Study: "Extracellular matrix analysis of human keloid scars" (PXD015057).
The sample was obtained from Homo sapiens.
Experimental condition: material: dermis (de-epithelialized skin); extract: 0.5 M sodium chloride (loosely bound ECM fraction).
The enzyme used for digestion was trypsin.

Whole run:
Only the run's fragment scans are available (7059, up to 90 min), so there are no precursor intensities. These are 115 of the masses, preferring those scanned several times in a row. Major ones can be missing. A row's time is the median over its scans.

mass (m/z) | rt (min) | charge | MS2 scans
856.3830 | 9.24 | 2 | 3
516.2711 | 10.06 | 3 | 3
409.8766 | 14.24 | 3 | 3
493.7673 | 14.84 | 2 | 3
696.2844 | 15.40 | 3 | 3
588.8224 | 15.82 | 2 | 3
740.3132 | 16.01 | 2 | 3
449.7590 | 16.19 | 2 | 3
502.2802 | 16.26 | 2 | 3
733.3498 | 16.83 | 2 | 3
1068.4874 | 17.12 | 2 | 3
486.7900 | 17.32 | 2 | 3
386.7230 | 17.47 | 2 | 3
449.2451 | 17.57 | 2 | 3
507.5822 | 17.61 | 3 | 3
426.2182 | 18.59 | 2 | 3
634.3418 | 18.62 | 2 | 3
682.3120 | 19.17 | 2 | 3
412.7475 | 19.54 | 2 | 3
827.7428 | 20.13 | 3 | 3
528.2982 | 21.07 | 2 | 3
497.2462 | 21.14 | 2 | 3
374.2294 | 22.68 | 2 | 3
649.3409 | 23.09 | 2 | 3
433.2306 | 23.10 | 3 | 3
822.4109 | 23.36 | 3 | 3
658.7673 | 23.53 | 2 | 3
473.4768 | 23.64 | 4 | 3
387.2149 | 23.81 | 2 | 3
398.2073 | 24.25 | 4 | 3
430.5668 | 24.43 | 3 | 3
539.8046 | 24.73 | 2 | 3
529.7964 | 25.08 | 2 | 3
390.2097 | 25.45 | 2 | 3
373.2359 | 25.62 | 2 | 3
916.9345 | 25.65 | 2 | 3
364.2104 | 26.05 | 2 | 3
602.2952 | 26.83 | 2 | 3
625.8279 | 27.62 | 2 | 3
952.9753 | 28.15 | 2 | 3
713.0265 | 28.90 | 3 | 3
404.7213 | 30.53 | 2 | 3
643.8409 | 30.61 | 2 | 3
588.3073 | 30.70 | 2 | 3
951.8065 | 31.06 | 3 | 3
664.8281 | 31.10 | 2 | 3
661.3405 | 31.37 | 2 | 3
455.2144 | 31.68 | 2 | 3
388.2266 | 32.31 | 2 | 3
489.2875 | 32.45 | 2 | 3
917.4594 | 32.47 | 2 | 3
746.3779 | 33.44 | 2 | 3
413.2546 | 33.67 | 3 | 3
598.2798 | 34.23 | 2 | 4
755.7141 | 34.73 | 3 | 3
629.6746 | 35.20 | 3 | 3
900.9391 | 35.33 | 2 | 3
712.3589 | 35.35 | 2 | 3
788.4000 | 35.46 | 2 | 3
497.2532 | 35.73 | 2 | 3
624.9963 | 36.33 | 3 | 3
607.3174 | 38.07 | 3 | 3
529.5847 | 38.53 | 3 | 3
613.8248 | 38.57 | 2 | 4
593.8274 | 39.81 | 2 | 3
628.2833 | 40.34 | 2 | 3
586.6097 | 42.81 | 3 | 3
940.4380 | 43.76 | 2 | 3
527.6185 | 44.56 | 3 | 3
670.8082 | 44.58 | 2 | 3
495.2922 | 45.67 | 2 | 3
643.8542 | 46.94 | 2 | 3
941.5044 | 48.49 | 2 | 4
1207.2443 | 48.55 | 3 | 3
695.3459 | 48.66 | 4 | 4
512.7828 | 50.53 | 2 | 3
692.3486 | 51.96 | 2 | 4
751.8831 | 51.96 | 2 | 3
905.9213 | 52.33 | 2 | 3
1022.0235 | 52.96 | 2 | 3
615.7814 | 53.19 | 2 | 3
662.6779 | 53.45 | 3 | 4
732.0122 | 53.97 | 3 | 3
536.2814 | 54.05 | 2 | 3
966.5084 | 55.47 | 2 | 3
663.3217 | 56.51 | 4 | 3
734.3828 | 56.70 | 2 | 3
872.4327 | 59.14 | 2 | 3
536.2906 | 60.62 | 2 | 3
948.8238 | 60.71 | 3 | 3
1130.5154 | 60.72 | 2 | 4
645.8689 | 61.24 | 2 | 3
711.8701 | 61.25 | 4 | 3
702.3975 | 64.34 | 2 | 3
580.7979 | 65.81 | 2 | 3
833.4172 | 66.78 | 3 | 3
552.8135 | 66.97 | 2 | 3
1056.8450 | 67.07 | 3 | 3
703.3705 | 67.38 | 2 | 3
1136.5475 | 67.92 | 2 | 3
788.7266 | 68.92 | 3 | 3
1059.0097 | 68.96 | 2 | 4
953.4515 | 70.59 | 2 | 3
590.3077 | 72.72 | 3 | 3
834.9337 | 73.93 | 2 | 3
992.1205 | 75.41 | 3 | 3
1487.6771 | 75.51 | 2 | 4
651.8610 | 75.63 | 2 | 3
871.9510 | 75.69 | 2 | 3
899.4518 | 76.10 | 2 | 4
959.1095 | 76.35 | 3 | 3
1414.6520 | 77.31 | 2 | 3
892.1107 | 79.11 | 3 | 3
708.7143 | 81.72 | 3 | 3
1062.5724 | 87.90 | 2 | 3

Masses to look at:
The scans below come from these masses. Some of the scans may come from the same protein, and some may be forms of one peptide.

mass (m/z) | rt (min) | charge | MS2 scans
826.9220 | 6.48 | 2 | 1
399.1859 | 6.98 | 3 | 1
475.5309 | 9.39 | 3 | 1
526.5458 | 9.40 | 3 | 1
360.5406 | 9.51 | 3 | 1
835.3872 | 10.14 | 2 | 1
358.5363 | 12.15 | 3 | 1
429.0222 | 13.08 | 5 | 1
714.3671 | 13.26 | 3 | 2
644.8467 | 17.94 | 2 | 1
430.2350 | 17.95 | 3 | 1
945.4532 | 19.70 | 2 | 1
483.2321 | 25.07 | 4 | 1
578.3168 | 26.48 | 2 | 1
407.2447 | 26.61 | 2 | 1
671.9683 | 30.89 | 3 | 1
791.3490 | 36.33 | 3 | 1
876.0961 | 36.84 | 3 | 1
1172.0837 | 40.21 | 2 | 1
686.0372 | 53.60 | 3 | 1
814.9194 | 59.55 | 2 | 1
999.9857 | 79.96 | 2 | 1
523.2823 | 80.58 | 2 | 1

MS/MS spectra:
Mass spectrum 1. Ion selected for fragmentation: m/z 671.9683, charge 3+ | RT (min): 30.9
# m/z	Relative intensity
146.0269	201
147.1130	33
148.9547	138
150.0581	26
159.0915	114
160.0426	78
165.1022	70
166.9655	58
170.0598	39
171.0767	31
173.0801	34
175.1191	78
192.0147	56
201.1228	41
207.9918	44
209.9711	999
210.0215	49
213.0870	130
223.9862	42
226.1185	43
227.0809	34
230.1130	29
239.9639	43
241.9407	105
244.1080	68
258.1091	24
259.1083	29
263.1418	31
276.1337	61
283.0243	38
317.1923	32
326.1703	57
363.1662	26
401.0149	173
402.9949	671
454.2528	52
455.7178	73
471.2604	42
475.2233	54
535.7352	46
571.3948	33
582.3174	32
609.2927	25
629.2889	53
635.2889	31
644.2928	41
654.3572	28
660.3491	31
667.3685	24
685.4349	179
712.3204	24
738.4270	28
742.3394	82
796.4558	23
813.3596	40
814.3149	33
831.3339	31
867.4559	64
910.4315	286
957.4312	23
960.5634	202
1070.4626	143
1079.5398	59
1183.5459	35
Call: WGLGC[+57.0215]QEIC[+57.0215]PAC[+57.0215]QHAAR
Confidence: almost certain
Could also be: none found
Source protein: Multiple epidermal growth factor-like domains protein 6 (MEGF6, O75095)
Matched peaks:
imm. W	159.0915
y1	175.1191
b2	244.1080
y3	317.1923
y4	454.2528
y8²⁺	455.7178
y9²⁺	535.7352
y12-NH3²⁺	712.3204
y6	742.3394
b7-NH3	814.3149
y8	910.4315
y9	1070.4626
y10	1183.5459

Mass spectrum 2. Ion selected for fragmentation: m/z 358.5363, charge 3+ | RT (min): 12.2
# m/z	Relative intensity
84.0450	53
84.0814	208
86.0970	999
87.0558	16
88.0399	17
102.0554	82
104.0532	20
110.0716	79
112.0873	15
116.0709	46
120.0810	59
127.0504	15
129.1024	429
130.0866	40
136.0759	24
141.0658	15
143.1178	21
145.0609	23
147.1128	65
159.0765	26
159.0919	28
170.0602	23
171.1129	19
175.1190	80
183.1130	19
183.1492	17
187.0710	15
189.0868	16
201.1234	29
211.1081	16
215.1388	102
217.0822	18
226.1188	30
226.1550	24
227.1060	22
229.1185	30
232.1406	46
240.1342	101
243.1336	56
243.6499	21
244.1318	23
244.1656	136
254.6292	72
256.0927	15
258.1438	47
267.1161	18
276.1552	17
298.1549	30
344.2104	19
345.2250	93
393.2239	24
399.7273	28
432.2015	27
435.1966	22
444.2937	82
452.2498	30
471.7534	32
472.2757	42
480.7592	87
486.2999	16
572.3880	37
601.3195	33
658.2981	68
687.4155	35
Call: LGSEDKVLGR
Confidence: almost certain
Could also be: none found
Source protein: Retinoic acid receptor responder protein 2 (RARRES2, Q99969)
Matched peaks:
imm. E-H2O	84.0450
imm. K-NH3	84.0814
imm. L/I	86.0970
imm. D	88.0399
imm. E	102.0554
imm. R-NH3	112.0873
int(GS-H2O)	127.0504
a2	143.1178
int(GS)	145.0609
b2	171.1129
y1	175.1190
int(SE-CO)	189.0868
int(SE)	217.0822
y2	232.1406
b3-H2O	240.1342
b3	258.1438
y6²⁺	344.2104
y3	345.2250
y7-H2O²⁺	399.7273
y4	444.2937
y8²⁺	452.2498
y9-H2O²⁺	471.7534
y9²⁺	480.7592
y5	572.3880
y6	687.4155

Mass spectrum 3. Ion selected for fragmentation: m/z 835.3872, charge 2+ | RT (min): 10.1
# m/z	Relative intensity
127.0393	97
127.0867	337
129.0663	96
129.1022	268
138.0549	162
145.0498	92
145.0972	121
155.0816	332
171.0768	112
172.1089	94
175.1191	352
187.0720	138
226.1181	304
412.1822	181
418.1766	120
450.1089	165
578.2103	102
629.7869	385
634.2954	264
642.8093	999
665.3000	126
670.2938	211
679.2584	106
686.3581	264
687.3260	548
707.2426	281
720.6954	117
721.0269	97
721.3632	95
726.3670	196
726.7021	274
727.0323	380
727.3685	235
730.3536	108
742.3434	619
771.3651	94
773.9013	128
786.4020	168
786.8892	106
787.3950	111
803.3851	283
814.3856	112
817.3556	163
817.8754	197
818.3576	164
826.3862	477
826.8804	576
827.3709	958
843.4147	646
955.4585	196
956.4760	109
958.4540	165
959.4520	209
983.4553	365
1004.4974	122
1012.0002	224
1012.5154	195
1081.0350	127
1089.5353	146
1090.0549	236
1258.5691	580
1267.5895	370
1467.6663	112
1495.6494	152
Call: GAAGEP[+15.9949]GRDGVPGGP[+15.9949]GMR
Confidence: less likely
Could also be: GAAGEP[+15.9949]GRDGVP[+15.9949]GGPGMR (less likely)
Source protein: Collagen alpha-1(III) chain (COL3A1, P02461), if the peptide is right
Matched peaks, taking the likeliest candidate:
int(PG-CO)	127.0867
b2	129.0663
int(PG)	155.0816
int(P[+15.9949]G)	171.0768
a3	172.1089
y1	175.1191
int(GE)	187.0720
y13-NH3²⁺	634.2954
y13²⁺	642.8093
y7-NH3	670.2938
y7	687.3260
y16²⁺	771.3651
y8	786.4020
precursor-H2O²⁺	826.3862
precursor-NH3²⁺	826.8804
b9	827.3709
y9	843.4147
a11	955.4585
y10	958.4540
b11	983.4553
y13-NH3	1267.5895
a17	1467.6663
b17	1495.6494

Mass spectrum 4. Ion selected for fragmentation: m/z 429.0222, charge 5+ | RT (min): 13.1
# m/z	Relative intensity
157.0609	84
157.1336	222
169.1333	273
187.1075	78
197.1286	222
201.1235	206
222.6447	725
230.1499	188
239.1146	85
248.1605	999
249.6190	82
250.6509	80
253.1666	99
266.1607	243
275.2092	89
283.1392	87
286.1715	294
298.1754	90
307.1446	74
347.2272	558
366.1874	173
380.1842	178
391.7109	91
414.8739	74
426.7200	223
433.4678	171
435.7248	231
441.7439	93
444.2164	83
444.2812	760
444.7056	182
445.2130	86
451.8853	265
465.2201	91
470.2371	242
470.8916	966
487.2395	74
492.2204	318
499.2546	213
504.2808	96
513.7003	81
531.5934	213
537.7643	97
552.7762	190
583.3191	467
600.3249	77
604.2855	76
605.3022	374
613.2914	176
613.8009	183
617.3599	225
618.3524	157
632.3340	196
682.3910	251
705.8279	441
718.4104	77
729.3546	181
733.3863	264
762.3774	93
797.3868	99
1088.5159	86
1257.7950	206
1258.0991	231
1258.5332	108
Call: HKVYAC[+57.0215]EVTHQGLSSPVTK
Confidence: almost certain
Could also be: none found
Source protein: Immunoglobulin kappa light chain (P0DOX7) (or a close relative)
Matched peaks:
int(PV-CO)	169.1333
int(PV)	197.1286
int(VT)	201.1235
y4²⁺	222.6447
y2-H2O	230.1499
int(TH)	239.1146
y2	248.1605
b2	266.1607
int(PVT)	298.1754
y3	347.2272
b6²⁺	380.1842
y4	444.2812
b7²⁺	444.7056
b11³⁺	451.8853
b12³⁺	470.8916
b10-H2O²⁺	604.2855
b10²⁺	613.2914
y6	618.3524
b12²⁺	705.8279
b13²⁺	762.3774
b14-NH3²⁺	797.3868
b9	1088.5159
Further peaks fit a co-eluting peptide: LRTEGDGVYTLNDKK, charge 4, m/z 427.98; its peaks: y2 275.2092, y4 504.2808, y5 617.3599, y6 718.4104, b7 729.3546

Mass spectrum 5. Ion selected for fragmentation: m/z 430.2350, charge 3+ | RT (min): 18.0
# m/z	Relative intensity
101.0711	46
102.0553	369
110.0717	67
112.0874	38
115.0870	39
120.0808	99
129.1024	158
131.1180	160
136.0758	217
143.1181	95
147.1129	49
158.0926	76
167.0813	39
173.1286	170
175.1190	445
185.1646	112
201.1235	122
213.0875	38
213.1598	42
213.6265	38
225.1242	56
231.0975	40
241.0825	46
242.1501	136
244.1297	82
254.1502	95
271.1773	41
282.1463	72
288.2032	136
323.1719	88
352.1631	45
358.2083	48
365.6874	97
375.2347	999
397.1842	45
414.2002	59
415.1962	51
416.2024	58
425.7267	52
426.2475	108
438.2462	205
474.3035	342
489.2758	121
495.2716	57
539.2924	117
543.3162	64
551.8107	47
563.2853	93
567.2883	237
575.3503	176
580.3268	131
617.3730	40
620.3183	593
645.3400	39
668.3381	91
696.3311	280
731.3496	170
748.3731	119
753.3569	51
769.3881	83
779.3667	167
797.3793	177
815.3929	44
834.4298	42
Call: EGIREETVSLR
Confidence: almost certain
Could also be: none found
Source protein: Proteasome subunit beta type-1 (PSMB1, P20618)
Matched peaks:
a1	102.0553
imm. R-NH3	112.0874
y1-NH3	158.0926
int(TV-CO)	173.1286
y1	175.1190
int(TV)	201.1235
int(ET-H2O)	213.0875
int(ET)	231.0975
y2-NH3	271.1773
b3-H2O	282.1463
y2	288.2032
y3-NH3	358.2083
y3	375.2347
int(REE-H2O)	397.1842
int(REE)	415.1962
b4-H2O	438.2462
y4	474.3035
y8²⁺	495.2716
y9²⁺	551.8107
b5-H2O	567.2883
y5	575.3503
y10²⁺	580.3268
b6-H2O	696.3311
b7-H2O	797.3793
b7	815.3929

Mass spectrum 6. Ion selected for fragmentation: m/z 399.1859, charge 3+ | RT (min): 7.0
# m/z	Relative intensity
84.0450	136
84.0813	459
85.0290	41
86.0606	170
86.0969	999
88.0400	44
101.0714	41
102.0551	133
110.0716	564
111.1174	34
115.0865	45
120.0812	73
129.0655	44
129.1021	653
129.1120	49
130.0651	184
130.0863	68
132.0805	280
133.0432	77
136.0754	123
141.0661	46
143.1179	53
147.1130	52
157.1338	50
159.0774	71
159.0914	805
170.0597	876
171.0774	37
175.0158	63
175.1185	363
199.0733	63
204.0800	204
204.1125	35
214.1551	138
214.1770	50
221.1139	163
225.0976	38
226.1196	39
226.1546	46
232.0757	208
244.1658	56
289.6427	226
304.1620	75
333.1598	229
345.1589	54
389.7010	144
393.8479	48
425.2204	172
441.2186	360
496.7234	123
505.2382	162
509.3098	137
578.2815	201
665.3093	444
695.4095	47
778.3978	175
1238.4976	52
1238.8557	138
Call: WC[+57.0215]ALSHHER
Confidence: almost certain
Could also be: none found
Source protein: Serotransferrin (TF, P02787)
Matched peaks:
imm. E-H2O	84.0450
imm. L/I	86.0969
imm. E	102.0551
imm. H	110.0716
imm. R	129.1120
imm. C(cam)	133.0432
imm. W	159.0914
y1	175.1185
int(C[+57.0215]A-CO)	204.0800
y3²⁺	221.1139
int(SH)	225.0976
int(C[+57.0215]A)	232.0757
y4²⁺	289.6427
y2	304.1620
y5²⁺	333.1598
int(C[+57.0215]AL)	345.1589
y6²⁺	389.7010
y7²⁺	425.2204
y3	441.2186
y8-NH3²⁺	496.7234
y8²⁺	505.2382
y4	578.2815
y5	665.3093
y6	778.3978

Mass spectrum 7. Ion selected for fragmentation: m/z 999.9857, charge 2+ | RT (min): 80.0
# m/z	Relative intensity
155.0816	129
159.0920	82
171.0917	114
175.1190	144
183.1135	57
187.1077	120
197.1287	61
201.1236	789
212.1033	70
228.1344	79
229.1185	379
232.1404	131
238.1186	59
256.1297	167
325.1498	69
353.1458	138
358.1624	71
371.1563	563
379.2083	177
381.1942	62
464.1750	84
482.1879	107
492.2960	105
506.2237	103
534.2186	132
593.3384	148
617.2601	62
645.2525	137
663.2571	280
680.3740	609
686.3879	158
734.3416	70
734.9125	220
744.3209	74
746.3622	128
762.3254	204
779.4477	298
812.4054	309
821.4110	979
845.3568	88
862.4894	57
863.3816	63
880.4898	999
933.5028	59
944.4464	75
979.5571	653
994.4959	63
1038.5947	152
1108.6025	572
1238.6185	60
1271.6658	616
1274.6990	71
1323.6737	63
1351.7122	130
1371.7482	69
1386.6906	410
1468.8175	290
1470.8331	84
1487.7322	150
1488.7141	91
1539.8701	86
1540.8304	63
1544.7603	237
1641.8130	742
Call: DLEPGTDYEVTVSTLFGR
Confidence: almost certain
Could also be: none found
Source protein: Collagen alpha-1(VII) chain (COL7A1, Q02388)
Matched peaks:
int(PG)	155.0816
y1	175.1190
int(VS)	187.1077
a2	201.1236
b2	229.1185
y2	232.1404
int(PGT-H2O)	238.1186
int(PGT)	256.1297
b3	358.1624
int(PGTD)	371.1563
y3	379.2083
y4	492.2960
int(PGTDY)	534.2186
y5	593.3384
y6	680.3740
y7	779.4477
y15-H2O²⁺	812.4054
y15²⁺	821.4110
y8	880.4898
y9	979.5571
y10	1108.6025
y11	1271.6658
y12	1386.6906
y13	1487.7322
y14	1544.7603
y15	1641.8130

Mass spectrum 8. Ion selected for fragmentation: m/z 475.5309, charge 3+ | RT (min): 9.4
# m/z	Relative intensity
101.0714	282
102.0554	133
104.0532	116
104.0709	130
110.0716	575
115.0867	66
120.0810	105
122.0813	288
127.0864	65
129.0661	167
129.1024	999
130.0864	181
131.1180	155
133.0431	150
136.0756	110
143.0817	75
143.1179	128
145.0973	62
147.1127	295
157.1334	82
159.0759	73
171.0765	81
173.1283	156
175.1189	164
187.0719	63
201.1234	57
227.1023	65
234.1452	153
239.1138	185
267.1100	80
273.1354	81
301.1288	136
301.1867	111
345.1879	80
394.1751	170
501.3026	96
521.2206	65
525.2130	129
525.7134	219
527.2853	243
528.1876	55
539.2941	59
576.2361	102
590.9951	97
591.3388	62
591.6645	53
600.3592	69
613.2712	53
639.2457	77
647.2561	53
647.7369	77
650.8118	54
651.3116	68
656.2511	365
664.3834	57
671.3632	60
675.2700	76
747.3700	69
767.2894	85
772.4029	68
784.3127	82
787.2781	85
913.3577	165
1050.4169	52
Call: LC[+57.0215]THEQMMC[+57.0215]SK
Confidence: almost certain
Could also be: none found
Source protein: Cochlin (COCH, O43405)
Matched peaks:
imm. Q	101.0714
imm. E	102.0554
imm. M	104.0532
imm. H	110.0716
y1-H2O	129.1024
y1-NH3	130.0864
imm. C(cam)	133.0431
y1	147.1127
y2	234.1452
y3	394.1751
y4	525.2130
y8²⁺	525.7134
int(C[+57.0215]THE)	528.1876
y9²⁺	576.2361
y10-NH3²⁺	647.7369
y5	656.2511
y6-NH3	767.2894
y6	784.3127
y7	913.3577
y8	1050.4169

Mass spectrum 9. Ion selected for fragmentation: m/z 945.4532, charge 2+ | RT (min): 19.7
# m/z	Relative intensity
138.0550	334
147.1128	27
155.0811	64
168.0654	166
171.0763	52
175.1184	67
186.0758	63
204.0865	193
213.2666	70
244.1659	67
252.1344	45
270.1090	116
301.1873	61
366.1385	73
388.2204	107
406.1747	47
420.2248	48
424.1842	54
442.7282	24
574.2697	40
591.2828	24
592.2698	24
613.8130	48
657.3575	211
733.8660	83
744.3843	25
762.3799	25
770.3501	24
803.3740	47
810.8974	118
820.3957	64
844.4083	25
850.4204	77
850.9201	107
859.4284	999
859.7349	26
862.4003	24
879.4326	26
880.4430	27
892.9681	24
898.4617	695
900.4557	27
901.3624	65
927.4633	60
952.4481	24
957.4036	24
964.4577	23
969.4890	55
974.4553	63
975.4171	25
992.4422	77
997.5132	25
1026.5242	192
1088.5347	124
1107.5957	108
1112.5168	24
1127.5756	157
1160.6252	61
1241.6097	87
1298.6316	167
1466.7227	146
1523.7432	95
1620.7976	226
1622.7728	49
Call: DGPPGPAGNTGAPGSP[+15.9949]GVSGPK
Confidence: more likely than not
Could also be: none found
Source protein: Collagen alpha-1(III) chain (COL3A1, P02461), if the peptide is right
Matched peaks:
y1	147.1128
int(GP)	155.0811
int(P[+15.9949]G)	171.0763
y2	244.1659
int(GPP)	252.1344
b3	270.1090
y3	301.1873
y4	388.2204
b5-H2O	406.1747
int(PPGPA)	420.2248
b5	424.1842
b7	592.2698
y7	657.3575
y17²⁺	733.8660
y8	744.3843
y18²⁺	762.3799
y19²⁺	810.8974
y20-H2O²⁺	850.4204
y20-NH3²⁺	850.9201
y20²⁺	859.4284
y21-NH3²⁺	879.4326
y10-H2O	880.4430
y10	898.4617
b12-NH3	975.4171
b12	992.4422
y12	1026.5242
y13	1127.5756
y14	1241.6097
y15	1298.6316
y17	1466.7227
y18	1523.7432
y19	1620.7976

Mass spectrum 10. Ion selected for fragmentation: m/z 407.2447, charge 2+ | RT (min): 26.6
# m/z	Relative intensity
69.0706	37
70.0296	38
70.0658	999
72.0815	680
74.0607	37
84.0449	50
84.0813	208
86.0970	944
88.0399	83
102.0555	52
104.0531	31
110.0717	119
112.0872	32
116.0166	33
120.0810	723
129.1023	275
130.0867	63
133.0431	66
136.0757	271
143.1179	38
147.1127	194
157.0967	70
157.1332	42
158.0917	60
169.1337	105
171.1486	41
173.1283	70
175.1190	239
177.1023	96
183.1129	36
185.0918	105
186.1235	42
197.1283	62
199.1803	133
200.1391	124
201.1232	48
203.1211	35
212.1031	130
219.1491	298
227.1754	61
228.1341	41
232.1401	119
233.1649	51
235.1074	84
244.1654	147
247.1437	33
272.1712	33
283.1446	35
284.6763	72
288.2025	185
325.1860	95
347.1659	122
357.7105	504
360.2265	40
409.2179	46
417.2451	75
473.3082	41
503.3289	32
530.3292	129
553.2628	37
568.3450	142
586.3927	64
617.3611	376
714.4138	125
Call: VPSIELR
Confidence: almost certain
Could also be: none found
Source protein: Collagen alpha-1(VII) chain (COL7A1, Q02388) (or a close relative)
Matched peaks:
imm. P	70.0658
imm. V	72.0815
imm. E-H2O	84.0449
imm. L/I	86.0970
imm. E	102.0555
imm. R-NH3	112.0872
int(PS-CO)	157.0967
y1-NH3	158.0917
a2	169.1337
int(SI-CO)	173.1283
y1	175.1190
int(SI-H2O)	183.1129
int(PS)	185.0918
b2	197.1283
int(SI)	201.1232
y2	288.2025
y6²⁺	357.7105
y3	417.2451
y4	530.3292
y5	617.3611
y6	714.4138

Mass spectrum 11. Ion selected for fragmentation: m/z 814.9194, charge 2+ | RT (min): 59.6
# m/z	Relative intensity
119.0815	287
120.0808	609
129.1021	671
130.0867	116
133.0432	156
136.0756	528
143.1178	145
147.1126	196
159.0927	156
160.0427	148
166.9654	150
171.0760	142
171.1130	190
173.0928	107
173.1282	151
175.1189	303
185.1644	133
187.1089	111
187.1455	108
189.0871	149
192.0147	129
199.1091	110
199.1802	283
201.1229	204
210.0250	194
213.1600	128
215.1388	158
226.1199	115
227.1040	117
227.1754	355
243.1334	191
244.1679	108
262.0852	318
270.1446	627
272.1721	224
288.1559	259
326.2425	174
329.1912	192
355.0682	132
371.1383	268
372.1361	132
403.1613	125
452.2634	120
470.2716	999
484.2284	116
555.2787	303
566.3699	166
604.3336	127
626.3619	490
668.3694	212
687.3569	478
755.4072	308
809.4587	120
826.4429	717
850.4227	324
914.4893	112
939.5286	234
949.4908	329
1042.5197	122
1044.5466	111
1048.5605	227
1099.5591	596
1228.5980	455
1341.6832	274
Call: STVLEC[+57.0215]IAEGVPTPR
Confidence: almost certain
Could also be: none found
Source protein: Hemicentin-1 (HMCN1, Q96RW7)
Matched peaks:
imm. C(cam)	133.0432
b2-H2O	171.0760
y1	175.1189
b2	189.0871
b3-H2O	270.1446
y2	272.1721
b3	288.1559
y4-H2O	452.2634
y4	470.2716
y6	626.3619
y7	755.4072
y8	826.4429
y9	939.5286
y10	1099.5591
y11	1228.5980
y12	1341.6832

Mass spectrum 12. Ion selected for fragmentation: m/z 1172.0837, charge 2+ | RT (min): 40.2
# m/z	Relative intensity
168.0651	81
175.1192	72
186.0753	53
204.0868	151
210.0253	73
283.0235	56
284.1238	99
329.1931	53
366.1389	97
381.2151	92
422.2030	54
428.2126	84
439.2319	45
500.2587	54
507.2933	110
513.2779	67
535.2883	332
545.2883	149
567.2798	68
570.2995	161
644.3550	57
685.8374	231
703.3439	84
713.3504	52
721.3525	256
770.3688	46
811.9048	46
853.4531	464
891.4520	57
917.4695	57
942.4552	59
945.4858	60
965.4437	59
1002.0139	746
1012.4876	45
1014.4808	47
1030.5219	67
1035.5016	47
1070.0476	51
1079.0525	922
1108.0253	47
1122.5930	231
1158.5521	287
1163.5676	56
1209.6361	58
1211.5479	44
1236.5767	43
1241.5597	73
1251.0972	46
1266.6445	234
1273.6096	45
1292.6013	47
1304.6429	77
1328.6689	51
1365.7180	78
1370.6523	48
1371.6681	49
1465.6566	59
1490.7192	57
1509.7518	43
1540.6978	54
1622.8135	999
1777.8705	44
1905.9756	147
Call: GEPGPP[+15.9949]GLP[+15.9949]GSVGSP[+15.9949]GVP[+15.9949]GIGPP[+15.9949]GAR
Confidence: more likely than not
Could also be: none found
Source protein: Collagen alpha-1(IV) chain (COL4A1, P02462), if the peptide is right
Matched peaks:
y1	175.1192
b3	284.1238
int(PP[+15.9949]GL)	381.2151
int(PGPP[+15.9949]G)	422.2030
y5	513.2779
int(PGPP[+15.9949]GL)	535.2883
y6	570.2995
b8-H2O	703.3439
b8	721.3525
y18²⁺	811.9048
y9	853.4531
y22²⁺	1002.0139
y23²⁺	1030.5219
y24-H2O²⁺	1070.0476
y24²⁺	1079.0525
y12	1122.5930
precursor-NH3²⁺	1163.5676
y14	1266.6445
y15	1365.7180
b17	1490.7192
y17	1509.7518
y18	1622.8135
y21	1905.9756

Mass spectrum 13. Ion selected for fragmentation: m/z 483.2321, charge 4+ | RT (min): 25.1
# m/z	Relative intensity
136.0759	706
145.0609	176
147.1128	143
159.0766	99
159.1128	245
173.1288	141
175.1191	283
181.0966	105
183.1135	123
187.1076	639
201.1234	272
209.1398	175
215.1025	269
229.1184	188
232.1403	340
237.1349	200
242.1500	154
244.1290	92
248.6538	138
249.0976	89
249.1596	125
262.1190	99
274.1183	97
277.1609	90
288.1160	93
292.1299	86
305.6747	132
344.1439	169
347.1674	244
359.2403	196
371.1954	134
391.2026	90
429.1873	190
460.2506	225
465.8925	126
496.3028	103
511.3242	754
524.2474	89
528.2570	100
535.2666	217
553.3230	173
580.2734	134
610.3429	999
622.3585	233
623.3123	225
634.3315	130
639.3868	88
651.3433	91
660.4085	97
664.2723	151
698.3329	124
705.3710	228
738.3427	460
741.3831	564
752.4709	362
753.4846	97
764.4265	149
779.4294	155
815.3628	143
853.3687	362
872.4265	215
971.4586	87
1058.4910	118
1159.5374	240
Call: SGVYQHVTGEMMGGHAIR
Confidence: almost certain
Could also be: none found
Source protein: Cathepsin B (CTSB, P07858)
Matched peaks:
imm. Y	136.0759
b2	145.0609
y1	175.1191
b3	244.1290
y4²⁺	248.6538
y5²⁺	277.1609
y6²⁺	305.6747
y3	359.2403
y7²⁺	371.1954
int(YQH)	429.1873
y13³⁺	465.8925
y4	496.3028
int(VYQH)	528.2570
y5	553.3230
y11²⁺	580.2734
y6	610.3429
y13²⁺	698.3329
y7	741.3831
b8	872.4265
b10	1058.4910
y11	1159.5374

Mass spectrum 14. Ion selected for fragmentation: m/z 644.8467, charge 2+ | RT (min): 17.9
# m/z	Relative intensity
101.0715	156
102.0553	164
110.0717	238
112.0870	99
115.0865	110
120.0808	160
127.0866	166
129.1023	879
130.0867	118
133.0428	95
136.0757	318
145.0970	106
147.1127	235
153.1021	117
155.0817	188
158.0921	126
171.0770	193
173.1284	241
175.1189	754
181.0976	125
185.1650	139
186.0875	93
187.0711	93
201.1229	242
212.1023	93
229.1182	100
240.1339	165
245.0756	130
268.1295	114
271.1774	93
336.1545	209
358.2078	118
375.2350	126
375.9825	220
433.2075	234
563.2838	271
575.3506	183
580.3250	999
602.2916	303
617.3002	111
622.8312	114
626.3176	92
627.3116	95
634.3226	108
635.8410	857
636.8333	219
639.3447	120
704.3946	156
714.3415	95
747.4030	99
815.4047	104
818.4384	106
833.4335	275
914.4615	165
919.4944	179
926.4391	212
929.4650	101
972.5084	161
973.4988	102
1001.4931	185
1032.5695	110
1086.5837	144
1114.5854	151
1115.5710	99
Same neutral mass as scan 5, at another charge and at about the same time. Shared peaks include that scan's y1, y3, y5 and y10²⁺.
Call: EGIREETVSLR
Confidence: almost certain
Could also be: none found
Source protein: Proteasome subunit beta type-1 (PSMB1, P20618)
Matched peaks:
a1	102.0553
imm. R-NH3	112.0870
y1-NH3	158.0921
y1	175.1189
b2	187.0711
y2-NH3	271.1774
y3-NH3	358.2078
y3	375.2350
y5	575.3506
y10²⁺	580.3250
precursor-H2O²⁺	635.8410
y6	704.3946
b6	714.3415
y7	833.4335
b8	914.4615
y8-NH3	972.5084
a9	973.4988
b9	1001.4931

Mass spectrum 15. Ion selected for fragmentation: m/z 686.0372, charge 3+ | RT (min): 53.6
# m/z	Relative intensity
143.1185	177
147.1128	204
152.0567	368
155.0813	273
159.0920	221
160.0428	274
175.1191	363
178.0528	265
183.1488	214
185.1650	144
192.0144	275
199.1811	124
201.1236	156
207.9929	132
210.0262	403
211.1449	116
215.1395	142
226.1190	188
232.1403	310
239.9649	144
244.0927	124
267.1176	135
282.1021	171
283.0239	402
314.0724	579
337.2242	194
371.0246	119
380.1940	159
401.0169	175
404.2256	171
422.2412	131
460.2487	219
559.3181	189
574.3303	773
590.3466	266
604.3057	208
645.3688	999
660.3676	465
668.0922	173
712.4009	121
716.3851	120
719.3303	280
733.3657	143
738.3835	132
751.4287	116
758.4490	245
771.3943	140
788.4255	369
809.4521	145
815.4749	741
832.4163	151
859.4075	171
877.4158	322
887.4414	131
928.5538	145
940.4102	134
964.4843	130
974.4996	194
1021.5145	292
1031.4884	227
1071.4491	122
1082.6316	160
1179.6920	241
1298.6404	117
Call: GSPGAQGPPGAPGPLGIAGITGAR
Confidence: highly likely
Could also be: none found
Source protein: Collagen alpha-1(III) chain (COL3A1, P02461)
Matched peaks:
y1	175.1191
int(PGA)	226.1190
int(QGPP)	380.1940
y4	404.2256
int(PGPLG)	422.2412
y6	574.3303
y13²⁺	590.3466
y7	645.3688
y17²⁺	751.4287
y8	758.4490
y9	815.4749
b11-H2O	859.4075
b11	877.4158
y10	928.5538
b13	1031.4884
y12	1082.6316
y13	1179.6920
b16	1298.6404

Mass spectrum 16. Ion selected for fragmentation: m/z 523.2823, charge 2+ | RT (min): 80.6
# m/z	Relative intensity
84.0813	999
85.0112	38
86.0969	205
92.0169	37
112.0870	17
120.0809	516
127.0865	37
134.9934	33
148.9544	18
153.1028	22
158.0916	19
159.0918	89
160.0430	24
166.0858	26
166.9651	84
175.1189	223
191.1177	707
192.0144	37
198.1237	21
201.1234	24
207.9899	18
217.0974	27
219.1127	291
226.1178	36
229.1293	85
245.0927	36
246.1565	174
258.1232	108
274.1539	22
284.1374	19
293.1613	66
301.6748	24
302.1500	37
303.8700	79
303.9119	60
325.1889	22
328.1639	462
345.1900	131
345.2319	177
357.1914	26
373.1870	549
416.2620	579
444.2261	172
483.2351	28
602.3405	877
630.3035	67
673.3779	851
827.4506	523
Call: M[+15.9949]KPAAREAR
Confidence: highly likely
Could also be: none found
Source protein: Receptor-type tyrosine-protein phosphatase eta (PTPRJ, Q12913)
Matched peaks:
imm. K-NH3	84.0813
imm. R-NH3	112.0870
y1-NH3	158.0916
y1	175.1189
y2-NH3	229.1293
y2	246.1565
b2-H2O	258.1232
y5-NH3²⁺	293.1613
y5²⁺	301.6748
a3	345.1900
y3-H2O	357.1914
b3	373.1870
b4	444.2261
y5	602.3405
y6	673.3779

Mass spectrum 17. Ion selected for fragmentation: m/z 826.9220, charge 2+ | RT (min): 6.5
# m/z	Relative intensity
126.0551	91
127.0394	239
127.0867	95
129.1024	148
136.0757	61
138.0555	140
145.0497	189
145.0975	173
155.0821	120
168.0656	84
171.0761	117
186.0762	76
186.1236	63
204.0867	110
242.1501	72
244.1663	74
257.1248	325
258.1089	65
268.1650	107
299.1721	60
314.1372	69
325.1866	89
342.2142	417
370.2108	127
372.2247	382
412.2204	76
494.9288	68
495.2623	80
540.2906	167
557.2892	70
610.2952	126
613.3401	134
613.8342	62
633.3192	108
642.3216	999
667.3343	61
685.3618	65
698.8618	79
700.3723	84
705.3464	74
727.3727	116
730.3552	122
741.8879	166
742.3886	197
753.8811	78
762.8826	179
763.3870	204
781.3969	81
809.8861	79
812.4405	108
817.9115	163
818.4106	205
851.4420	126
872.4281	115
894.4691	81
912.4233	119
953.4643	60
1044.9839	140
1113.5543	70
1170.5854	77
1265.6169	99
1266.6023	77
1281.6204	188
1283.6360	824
Call: QQLQMEVKM[+15.9949]LSSSK
Confidence: about even
Could also be: QQLQM[+15.9949]EVKMLSSSK (less likely)
Source protein: Ski-like protein (SKIL, P12757), if the peptide is right
Matched peaks, taking the likeliest candidate:
y1-H2O	129.1024
b2	257.1248
a3	342.2142
b3	370.2108
y11-H2O²⁺	633.3192
y11²⁺	642.3216
y12²⁺	698.8618
b13²⁺	753.8811
y13²⁺	762.8826
y13²⁺ isotope	763.3870
precursor-H2O²⁺	817.9115
precursor-NH3²⁺	818.4106
y11-H2O	1265.6169
y11-NH3	1266.6023
y11	1283.6360

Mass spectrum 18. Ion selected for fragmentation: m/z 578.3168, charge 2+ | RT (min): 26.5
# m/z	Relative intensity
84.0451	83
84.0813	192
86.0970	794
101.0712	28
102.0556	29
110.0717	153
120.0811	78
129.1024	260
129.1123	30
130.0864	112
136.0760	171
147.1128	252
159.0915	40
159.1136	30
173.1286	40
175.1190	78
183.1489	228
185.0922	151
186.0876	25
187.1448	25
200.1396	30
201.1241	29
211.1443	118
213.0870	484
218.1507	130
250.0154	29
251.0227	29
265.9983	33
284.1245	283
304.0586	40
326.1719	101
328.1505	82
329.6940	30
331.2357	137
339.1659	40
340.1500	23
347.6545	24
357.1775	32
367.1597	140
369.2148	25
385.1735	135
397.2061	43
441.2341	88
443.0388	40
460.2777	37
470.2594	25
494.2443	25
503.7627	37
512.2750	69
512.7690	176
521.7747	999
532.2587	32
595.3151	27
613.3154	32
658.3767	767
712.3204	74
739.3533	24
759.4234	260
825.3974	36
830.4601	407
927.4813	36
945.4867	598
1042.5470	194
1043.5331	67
Call: LPDATPTELAK
Confidence: almost certain
Could also be: none found
Source protein: Vitamin D-binding protein (GC, P02774)
Matched peaks:
imm. E-H2O	84.0451
imm. K-NH3	84.0813
imm. L/I	86.0970
imm. E	102.0556
y1-H2O	129.1024
y1-NH3	130.0864
y1	147.1128
a2	183.1489
int(PD-CO)	185.0922
y2-H2O	200.1396
y2-NH3	201.1241
b2	211.1443
int(PD)	213.0870
y2	218.1507
int(PDA)	284.1245
b3	326.1719
int(PTE)	328.1505
y6²⁺	329.6940
y3	331.2357
a4	369.2148
int(PDAT)	385.1735
b4	397.2061
int(PTEL)	441.2341
y4	460.2777
int(PTELA)	512.2750
y10-H2O²⁺	512.7690
y10²⁺	521.7747
b6	595.3151
y6	658.3767
y7	759.4234
b8	825.3974
y8	830.4601
y9-H2O	927.4813
y9	945.4867
y10	1042.5470

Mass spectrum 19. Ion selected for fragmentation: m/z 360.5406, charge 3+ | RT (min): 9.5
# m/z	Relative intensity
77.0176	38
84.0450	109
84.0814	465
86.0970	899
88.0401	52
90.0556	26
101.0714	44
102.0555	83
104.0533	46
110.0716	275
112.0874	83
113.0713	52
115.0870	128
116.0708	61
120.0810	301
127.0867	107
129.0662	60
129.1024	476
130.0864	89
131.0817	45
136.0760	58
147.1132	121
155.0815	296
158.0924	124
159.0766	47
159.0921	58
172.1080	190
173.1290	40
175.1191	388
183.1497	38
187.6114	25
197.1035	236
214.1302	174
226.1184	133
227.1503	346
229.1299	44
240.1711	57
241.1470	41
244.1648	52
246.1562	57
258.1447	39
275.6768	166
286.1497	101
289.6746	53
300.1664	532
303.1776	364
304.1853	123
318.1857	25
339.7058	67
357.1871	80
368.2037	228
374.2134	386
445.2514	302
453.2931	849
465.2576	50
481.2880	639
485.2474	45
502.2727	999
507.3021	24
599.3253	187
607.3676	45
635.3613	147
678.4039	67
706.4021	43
Call: GRPGLPGAAGAR
Confidence: almost certain
Could also be: none found
Source protein: Collagen alpha-1(III) chain (COL3A1, P02461)
Matched peaks:
imm. L/I	86.0970
int(GA-CO)	101.0714
imm. R-NH3	112.0874
int(PG-CO)	127.0867
int(GA)	129.0662
int(PG)	155.0815
y1-NH3	158.0924
y1	175.1191
y4²⁺	187.6114
b2-NH3	197.1035
b2	214.1302
int(PGA)	226.1184
y2-NH3	229.1299
b5²⁺	241.1470
y2	246.1562
y3-NH3	286.1497
b6²⁺	289.6746
y7²⁺	300.1664
y3	303.1776
b7²⁺	318.1857
y4-NH3	357.1871
b4	368.2037
y4	374.2134
y5	445.2514
a5	453.2931
b5	481.2880
y6-NH3	485.2474
y6	502.2727
y7	599.3253
a7	607.3676
b7	635.3613
a8	678.4039
b8	706.4021

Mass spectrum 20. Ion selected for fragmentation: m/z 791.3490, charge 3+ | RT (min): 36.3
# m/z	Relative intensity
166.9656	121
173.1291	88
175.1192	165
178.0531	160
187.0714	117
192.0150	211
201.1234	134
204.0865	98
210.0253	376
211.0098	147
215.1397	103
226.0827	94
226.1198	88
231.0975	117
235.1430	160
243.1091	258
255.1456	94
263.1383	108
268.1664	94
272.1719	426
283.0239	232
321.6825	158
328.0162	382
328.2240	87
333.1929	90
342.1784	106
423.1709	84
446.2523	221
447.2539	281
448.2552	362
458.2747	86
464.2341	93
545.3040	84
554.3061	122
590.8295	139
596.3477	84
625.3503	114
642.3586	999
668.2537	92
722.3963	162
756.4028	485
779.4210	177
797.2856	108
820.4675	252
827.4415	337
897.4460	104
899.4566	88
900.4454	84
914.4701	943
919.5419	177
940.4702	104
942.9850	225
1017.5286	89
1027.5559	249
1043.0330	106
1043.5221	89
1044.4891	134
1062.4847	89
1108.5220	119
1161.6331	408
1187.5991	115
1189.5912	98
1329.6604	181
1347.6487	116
Call: VYC[+57.0215]NMETGETC[+57.0215]ISANPSSVPR
Confidence: almost certain
Could also be: none found
Source protein: Collagen alpha-2(V) chain (COL5A2, P05997)
Matched peaks:
y1	175.1192
a2	235.1430
y2-NH3	255.1456
b2	263.1383
y2	272.1719
y6²⁺	321.6825
b3	423.1709
y4	458.2747
y5	545.3040
y6	642.3586
b5	668.2537
y7	756.4028
y8	827.4415
y9-NH3	897.4460
y9	914.4701
y10	1027.5559

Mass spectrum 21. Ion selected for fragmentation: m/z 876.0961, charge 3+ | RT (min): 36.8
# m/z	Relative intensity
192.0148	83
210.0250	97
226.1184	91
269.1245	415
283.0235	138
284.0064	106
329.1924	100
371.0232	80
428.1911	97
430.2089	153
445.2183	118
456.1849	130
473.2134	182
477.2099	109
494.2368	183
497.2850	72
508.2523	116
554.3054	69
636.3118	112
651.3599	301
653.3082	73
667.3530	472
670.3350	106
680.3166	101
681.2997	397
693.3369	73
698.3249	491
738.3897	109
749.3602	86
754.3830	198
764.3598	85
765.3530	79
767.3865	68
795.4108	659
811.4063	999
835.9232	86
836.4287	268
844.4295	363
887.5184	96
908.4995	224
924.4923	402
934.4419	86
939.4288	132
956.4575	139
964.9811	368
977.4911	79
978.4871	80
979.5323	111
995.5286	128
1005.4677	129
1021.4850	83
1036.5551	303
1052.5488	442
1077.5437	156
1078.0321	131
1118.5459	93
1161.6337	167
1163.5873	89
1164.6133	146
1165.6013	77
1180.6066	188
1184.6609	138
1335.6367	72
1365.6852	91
Call: GFPGNPGAPGSPGPAGQQGAIGSP[+15.9949]GPAGPR
Confidence: about even
Could also be: none found
Source protein: Collagen alpha-1(III) chain (COL3A1, P02461), if the peptide is right
Matched peaks:
int(PGA)	226.1184
int(PGN)	269.1245
y3	329.1924
a5	445.2183
b5-NH3	456.1849
b5	473.2134
int(PGNPGA)	494.2368
y5	497.2850
int(PGPAGQ)	508.2523
y6	554.3054
y7	667.3530
a8	670.3350
b8-H2O	680.3166
b8-NH3	681.2997
b8	698.3249
y8	754.3830
y17²⁺	767.3865
y9	811.4063
y19-NH3²⁺	835.9232
y19²⁺	844.4295
y10	924.4923
b11	939.4288
y22²⁺	964.9811
y11	995.5286
y12	1052.5488
y25²⁺	1077.5437
y13-NH3	1163.5873
y13	1180.6066
y15	1365.6852

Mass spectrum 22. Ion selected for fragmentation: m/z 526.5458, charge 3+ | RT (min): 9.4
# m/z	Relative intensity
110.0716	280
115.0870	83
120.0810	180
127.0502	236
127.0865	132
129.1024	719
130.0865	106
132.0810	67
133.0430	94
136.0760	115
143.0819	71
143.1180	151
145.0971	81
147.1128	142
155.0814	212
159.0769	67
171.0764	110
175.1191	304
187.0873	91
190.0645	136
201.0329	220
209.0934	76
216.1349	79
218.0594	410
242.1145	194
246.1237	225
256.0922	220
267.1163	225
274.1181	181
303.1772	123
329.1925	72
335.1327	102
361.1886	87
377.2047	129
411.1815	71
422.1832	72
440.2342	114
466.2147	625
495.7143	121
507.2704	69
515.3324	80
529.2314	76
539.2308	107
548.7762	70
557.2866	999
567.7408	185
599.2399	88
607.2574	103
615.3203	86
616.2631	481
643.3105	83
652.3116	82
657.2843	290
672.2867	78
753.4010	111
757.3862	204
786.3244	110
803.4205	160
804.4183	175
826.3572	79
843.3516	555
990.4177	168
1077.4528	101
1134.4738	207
Call: GC[+57.0215]EPGSFGEGC[+57.0215]HQR
Confidence: almost certain
Could also be: none found
Source protein: Multiple epidermal growth factor-like domains protein 6 (MEGF6, O75095)
Matched peaks:
imm. H	110.0716
imm. F	120.0810
imm. C(cam)	133.0430
y1	175.1191
a2	190.0645
b2	218.0594
int(PGS)	242.1145
y2	303.1772
y11³⁺	411.1815
y7²⁺	422.1832
y3	440.2342
y8²⁺	495.7143
y9²⁺	539.2308
y10²⁺	567.7408
y11-H2O²⁺	607.2574
y11²⁺	616.2631
y5	657.2843
y6	786.3244
y7	843.3516
y8	990.4177
y9	1077.4528
y10	1134.4738

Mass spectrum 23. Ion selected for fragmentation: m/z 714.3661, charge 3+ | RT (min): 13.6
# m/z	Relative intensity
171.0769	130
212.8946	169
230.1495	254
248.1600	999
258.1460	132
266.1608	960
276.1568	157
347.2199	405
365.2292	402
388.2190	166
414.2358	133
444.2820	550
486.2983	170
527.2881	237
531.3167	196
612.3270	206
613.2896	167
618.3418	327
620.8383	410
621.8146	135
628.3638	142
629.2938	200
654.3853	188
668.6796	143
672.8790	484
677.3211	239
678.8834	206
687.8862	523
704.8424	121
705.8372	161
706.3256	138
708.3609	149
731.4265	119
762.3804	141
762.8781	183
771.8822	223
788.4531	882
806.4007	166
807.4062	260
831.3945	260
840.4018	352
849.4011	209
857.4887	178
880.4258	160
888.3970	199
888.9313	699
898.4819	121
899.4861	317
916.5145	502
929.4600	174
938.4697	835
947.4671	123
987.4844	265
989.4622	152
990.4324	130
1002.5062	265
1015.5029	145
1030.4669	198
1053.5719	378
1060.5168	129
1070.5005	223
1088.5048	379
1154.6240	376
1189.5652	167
Same neutral mass as scan 4, in a different charge state. Shared peaks include that scan's b2, b9, b10²⁺, b12²⁺, b13²⁺, y2, y4 and y6.
Call: HKVYAC[+57.0215]EVTHQGLSSPVTK
Confidence: almost certain
Could also be: none found
Source protein: Immunoglobulin kappa light chain (P0DOX7) (or a close relative)
Matched peaks:
y2-H2O	230.1495
y2	248.1600
int(GLS)	258.1460
b2	266.1608
b3-H2O	347.2199
b3	365.2292
y4	444.2820
y10²⁺	527.2881
y5	531.3167
b10²⁺	613.2896
y6	618.3418
y18³⁺	668.6796
b11²⁺	677.3211
b12²⁺	705.8372
precursor-H2O³⁺	708.3609
y7	731.4265
b13²⁺	762.3804
y14-H2O²⁺	762.8781
y14²⁺	771.8822
y8	788.4531
y15²⁺	807.4062
b15-H2O²⁺	840.4018
b15²⁺	849.4011
y16-NH3²⁺	880.4258
b7	888.3970
y16²⁺	888.9313
y9-H2O	898.4819
y9-NH3	899.4861
y9	916.5145
y17-H2O²⁺	929.4600
y17²⁺	938.4697
b17²⁺	947.4671
b8	987.4844
b18-NH3²⁺	989.4622
y18²⁺	1002.5062
y10	1053.5719
a9	1060.5168
b9-H2O	1070.5005
b9	1088.5048
y11	1154.6240

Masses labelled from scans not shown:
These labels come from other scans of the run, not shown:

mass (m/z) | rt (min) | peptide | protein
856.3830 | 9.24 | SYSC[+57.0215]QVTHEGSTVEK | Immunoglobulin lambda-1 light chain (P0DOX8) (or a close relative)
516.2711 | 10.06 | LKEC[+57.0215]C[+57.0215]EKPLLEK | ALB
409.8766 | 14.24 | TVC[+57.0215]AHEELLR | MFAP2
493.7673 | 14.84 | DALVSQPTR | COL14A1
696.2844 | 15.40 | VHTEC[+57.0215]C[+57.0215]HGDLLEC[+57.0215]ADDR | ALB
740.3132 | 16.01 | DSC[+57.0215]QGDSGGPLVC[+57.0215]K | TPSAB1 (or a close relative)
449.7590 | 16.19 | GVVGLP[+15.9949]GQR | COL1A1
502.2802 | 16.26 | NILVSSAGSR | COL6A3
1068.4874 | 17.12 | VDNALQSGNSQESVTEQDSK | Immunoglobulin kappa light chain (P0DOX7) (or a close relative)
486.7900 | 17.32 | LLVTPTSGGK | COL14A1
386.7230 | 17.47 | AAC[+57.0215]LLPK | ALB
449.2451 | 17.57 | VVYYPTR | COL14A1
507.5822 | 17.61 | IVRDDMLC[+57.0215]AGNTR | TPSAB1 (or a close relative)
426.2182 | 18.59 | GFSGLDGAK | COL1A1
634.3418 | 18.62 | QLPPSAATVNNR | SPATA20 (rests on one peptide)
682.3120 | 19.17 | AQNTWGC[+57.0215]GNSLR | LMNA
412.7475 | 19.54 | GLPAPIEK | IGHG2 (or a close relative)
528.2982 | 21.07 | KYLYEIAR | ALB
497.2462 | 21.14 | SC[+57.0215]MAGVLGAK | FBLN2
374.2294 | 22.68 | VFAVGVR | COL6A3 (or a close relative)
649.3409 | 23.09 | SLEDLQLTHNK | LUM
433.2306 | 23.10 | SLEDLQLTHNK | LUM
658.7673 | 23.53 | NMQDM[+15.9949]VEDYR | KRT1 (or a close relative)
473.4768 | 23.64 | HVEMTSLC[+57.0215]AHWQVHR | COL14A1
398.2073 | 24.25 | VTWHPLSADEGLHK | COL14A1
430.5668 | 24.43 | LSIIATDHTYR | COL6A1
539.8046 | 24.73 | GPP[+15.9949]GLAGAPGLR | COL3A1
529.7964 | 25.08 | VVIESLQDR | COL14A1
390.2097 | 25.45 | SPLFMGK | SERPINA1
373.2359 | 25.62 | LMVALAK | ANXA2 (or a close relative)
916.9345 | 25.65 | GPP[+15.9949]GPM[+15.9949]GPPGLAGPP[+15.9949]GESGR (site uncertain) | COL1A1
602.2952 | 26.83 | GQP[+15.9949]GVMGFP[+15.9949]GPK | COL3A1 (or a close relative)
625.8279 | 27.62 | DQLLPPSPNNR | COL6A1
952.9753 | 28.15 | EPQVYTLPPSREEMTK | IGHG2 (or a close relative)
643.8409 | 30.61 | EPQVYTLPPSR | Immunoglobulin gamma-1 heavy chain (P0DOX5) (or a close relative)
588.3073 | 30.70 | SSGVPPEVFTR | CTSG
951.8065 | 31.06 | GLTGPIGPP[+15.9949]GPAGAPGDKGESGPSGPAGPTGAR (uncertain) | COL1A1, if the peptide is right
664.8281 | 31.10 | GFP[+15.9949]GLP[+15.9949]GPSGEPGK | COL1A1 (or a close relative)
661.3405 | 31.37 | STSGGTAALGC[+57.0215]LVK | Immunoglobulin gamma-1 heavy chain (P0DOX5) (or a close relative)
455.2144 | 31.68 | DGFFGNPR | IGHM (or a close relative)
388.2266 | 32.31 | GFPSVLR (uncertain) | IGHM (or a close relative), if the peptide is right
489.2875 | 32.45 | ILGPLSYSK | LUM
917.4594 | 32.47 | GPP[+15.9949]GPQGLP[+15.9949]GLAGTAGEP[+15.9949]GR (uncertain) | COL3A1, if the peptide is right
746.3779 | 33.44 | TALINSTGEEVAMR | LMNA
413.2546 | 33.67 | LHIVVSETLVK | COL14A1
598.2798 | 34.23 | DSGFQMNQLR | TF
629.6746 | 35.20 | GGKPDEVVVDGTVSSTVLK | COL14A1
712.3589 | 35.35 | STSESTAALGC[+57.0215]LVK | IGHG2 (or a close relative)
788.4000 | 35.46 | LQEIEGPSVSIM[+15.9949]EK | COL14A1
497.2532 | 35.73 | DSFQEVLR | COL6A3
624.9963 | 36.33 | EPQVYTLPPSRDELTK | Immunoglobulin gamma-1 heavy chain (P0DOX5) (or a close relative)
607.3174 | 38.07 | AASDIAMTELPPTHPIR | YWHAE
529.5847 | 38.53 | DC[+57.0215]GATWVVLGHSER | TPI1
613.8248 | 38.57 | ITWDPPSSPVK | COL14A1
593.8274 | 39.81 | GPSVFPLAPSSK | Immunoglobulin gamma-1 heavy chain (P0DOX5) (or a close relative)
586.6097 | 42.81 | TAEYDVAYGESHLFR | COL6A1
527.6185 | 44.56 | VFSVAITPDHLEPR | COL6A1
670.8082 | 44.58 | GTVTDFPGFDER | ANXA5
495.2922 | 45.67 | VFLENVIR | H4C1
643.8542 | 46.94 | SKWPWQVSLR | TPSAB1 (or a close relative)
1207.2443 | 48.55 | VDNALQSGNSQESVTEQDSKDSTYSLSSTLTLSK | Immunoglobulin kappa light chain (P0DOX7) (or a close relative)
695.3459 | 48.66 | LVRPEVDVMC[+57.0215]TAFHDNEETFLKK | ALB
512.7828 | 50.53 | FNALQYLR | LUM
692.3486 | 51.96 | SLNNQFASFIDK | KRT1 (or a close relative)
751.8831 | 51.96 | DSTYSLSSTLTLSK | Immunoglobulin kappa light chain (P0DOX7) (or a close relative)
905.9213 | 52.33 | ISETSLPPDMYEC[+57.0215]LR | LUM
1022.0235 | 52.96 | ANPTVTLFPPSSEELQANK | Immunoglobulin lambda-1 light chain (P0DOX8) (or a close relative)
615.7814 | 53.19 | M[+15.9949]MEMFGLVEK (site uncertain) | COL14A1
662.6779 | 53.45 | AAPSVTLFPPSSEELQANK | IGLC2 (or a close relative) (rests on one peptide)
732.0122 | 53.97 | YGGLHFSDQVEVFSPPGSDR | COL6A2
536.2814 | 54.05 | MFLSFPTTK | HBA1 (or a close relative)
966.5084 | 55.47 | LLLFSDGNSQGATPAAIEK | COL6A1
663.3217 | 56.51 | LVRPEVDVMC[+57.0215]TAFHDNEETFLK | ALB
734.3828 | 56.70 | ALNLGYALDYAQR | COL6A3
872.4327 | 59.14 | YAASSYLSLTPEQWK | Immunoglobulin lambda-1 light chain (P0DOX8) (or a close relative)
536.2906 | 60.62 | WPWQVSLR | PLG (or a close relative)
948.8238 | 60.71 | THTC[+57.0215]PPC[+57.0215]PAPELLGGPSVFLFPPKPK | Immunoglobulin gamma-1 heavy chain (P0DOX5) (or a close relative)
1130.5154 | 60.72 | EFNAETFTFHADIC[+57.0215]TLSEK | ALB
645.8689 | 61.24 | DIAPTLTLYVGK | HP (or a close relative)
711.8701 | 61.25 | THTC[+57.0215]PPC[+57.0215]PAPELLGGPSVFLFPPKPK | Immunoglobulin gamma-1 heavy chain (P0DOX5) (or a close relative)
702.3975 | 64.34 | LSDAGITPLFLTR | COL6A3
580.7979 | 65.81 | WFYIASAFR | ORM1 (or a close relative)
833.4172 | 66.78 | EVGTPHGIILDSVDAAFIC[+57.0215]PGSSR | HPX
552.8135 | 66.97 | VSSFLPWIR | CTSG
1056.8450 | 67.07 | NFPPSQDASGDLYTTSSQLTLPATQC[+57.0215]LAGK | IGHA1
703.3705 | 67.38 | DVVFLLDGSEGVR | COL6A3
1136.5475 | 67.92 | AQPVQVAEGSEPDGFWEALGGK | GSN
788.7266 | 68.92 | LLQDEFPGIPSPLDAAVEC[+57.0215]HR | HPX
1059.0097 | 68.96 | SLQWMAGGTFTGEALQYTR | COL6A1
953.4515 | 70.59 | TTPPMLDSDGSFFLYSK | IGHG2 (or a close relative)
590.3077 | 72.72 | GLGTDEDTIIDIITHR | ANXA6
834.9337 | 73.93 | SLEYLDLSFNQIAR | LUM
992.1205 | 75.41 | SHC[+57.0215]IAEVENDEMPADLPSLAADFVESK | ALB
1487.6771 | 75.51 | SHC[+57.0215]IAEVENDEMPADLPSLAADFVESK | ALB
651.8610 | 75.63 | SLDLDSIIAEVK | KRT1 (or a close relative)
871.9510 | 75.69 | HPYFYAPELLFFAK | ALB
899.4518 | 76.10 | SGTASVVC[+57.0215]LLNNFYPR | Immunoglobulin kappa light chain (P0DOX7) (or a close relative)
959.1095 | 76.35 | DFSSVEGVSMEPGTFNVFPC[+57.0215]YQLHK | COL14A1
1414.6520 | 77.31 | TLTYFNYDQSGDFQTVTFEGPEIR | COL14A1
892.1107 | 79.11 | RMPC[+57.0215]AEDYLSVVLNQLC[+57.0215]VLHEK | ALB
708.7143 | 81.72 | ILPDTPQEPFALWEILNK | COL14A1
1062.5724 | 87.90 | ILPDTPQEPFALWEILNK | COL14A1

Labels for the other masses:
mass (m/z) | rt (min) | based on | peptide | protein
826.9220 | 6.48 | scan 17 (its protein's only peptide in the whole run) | QQLQMEVKM[+15.9949]LSSSK (only a guess) | SKIL, if the peptide is right (rests on one peptide)
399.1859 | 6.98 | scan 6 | WC[+57.0215]ALSHHER | TF
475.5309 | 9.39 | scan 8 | LC[+57.0215]THEQMMC[+57.0215]SK | COCH
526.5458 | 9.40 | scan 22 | GC[+57.0215]EPGSFGEGC[+57.0215]HQR | MEGF6
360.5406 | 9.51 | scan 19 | GRPGLPGAAGAR | COL3A1
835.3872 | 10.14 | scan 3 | GAAGEP[+15.9949]GRDGVPGGP[+15.9949]GMR (only a guess) | COL3A1, if the peptide is right
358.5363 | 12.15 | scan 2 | LGSEDKVLGR | RARRES2
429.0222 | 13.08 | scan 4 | HKVYAC[+57.0215]EVTHQGLSSPVTK | Immunoglobulin kappa light chain (P0DOX7) (or a close relative)
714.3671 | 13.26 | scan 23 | HKVYAC[+57.0215]EVTHQGLSSPVTK | Immunoglobulin kappa light chain (P0DOX7) (or a close relative)
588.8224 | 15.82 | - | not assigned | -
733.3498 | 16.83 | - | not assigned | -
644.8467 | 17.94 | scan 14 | EGIREETVSLR | PSMB1
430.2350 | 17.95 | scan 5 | EGIREETVSLR | PSMB1
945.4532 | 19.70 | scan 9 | DGPPGPAGNTGAPGSP[+15.9949]GVSGPK (uncertain) | COL3A1, if the peptide is right
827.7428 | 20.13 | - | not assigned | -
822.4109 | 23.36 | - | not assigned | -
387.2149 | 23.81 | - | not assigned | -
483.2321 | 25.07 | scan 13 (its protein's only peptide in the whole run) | SGVYQHVTGEMMGGHAIR | CTSB (rests on one peptide)
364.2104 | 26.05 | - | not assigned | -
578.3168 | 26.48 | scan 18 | LPDATPTELAK | GC
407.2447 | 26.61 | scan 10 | VPSIELR | COL7A1 (or a close relative)
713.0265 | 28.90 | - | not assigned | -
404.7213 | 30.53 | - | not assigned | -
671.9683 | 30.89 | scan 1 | WGLGC[+57.0215]QEIC[+57.0215]PAC[+57.0215]QHAAR | MEGF6
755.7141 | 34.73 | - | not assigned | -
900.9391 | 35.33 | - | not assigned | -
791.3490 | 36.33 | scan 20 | VYC[+57.0215]NMETGETC[+57.0215]ISANPSSVPR | COL5A2
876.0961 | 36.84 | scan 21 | GFPGNPGAPGSPGPAGQQGAIGSP[+15.9949]GPAGPR (only a guess) | COL3A1, if the peptide is right
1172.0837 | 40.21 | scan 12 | GEPGPP[+15.9949]GLP[+15.9949]GSVGSP[+15.9949]GVP[+15.9949]GIGPP[+15.9949]GAR (uncertain) | COL4A1, if the peptide is right
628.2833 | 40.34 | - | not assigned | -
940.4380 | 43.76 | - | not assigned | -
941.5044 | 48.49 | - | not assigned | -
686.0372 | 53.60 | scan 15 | GSPGAQGPPGAPGPLGIAGITGAR | COL3A1
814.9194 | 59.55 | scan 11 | STVLEC[+57.0215]IAEGVPTPR | HMCN1
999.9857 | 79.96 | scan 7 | DLEPGTDYEVTVSTLFGR | COL7A1
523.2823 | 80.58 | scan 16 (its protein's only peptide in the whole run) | M[+15.9949]KPAAREAR | PTPRJ (rests on one peptide)

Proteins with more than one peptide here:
- Scans 1 and 22: 2 peptides of Multiple epidermal growth factor-like domains protein 6 (MEGF6, O75095). These scans cover residues 778-794 and 1420-1433 of its 1541 residues.
- Scans 7 and 10: 2 peptides of Collagen alpha-1(VII) chain (COL7A1, Q02388). These scans cover residues 384-401 and 957-963 of its 2944 residues. 1 of the peptides could also come from a close relative.
- Scans 15 and 19: 2 peptides of Collagen alpha-1(III) chain (COL3A1, P02461). These scans cover residues 309-320 and 933-956 of its 1466 residues. Scans 3, 9 and 21 may belong here too.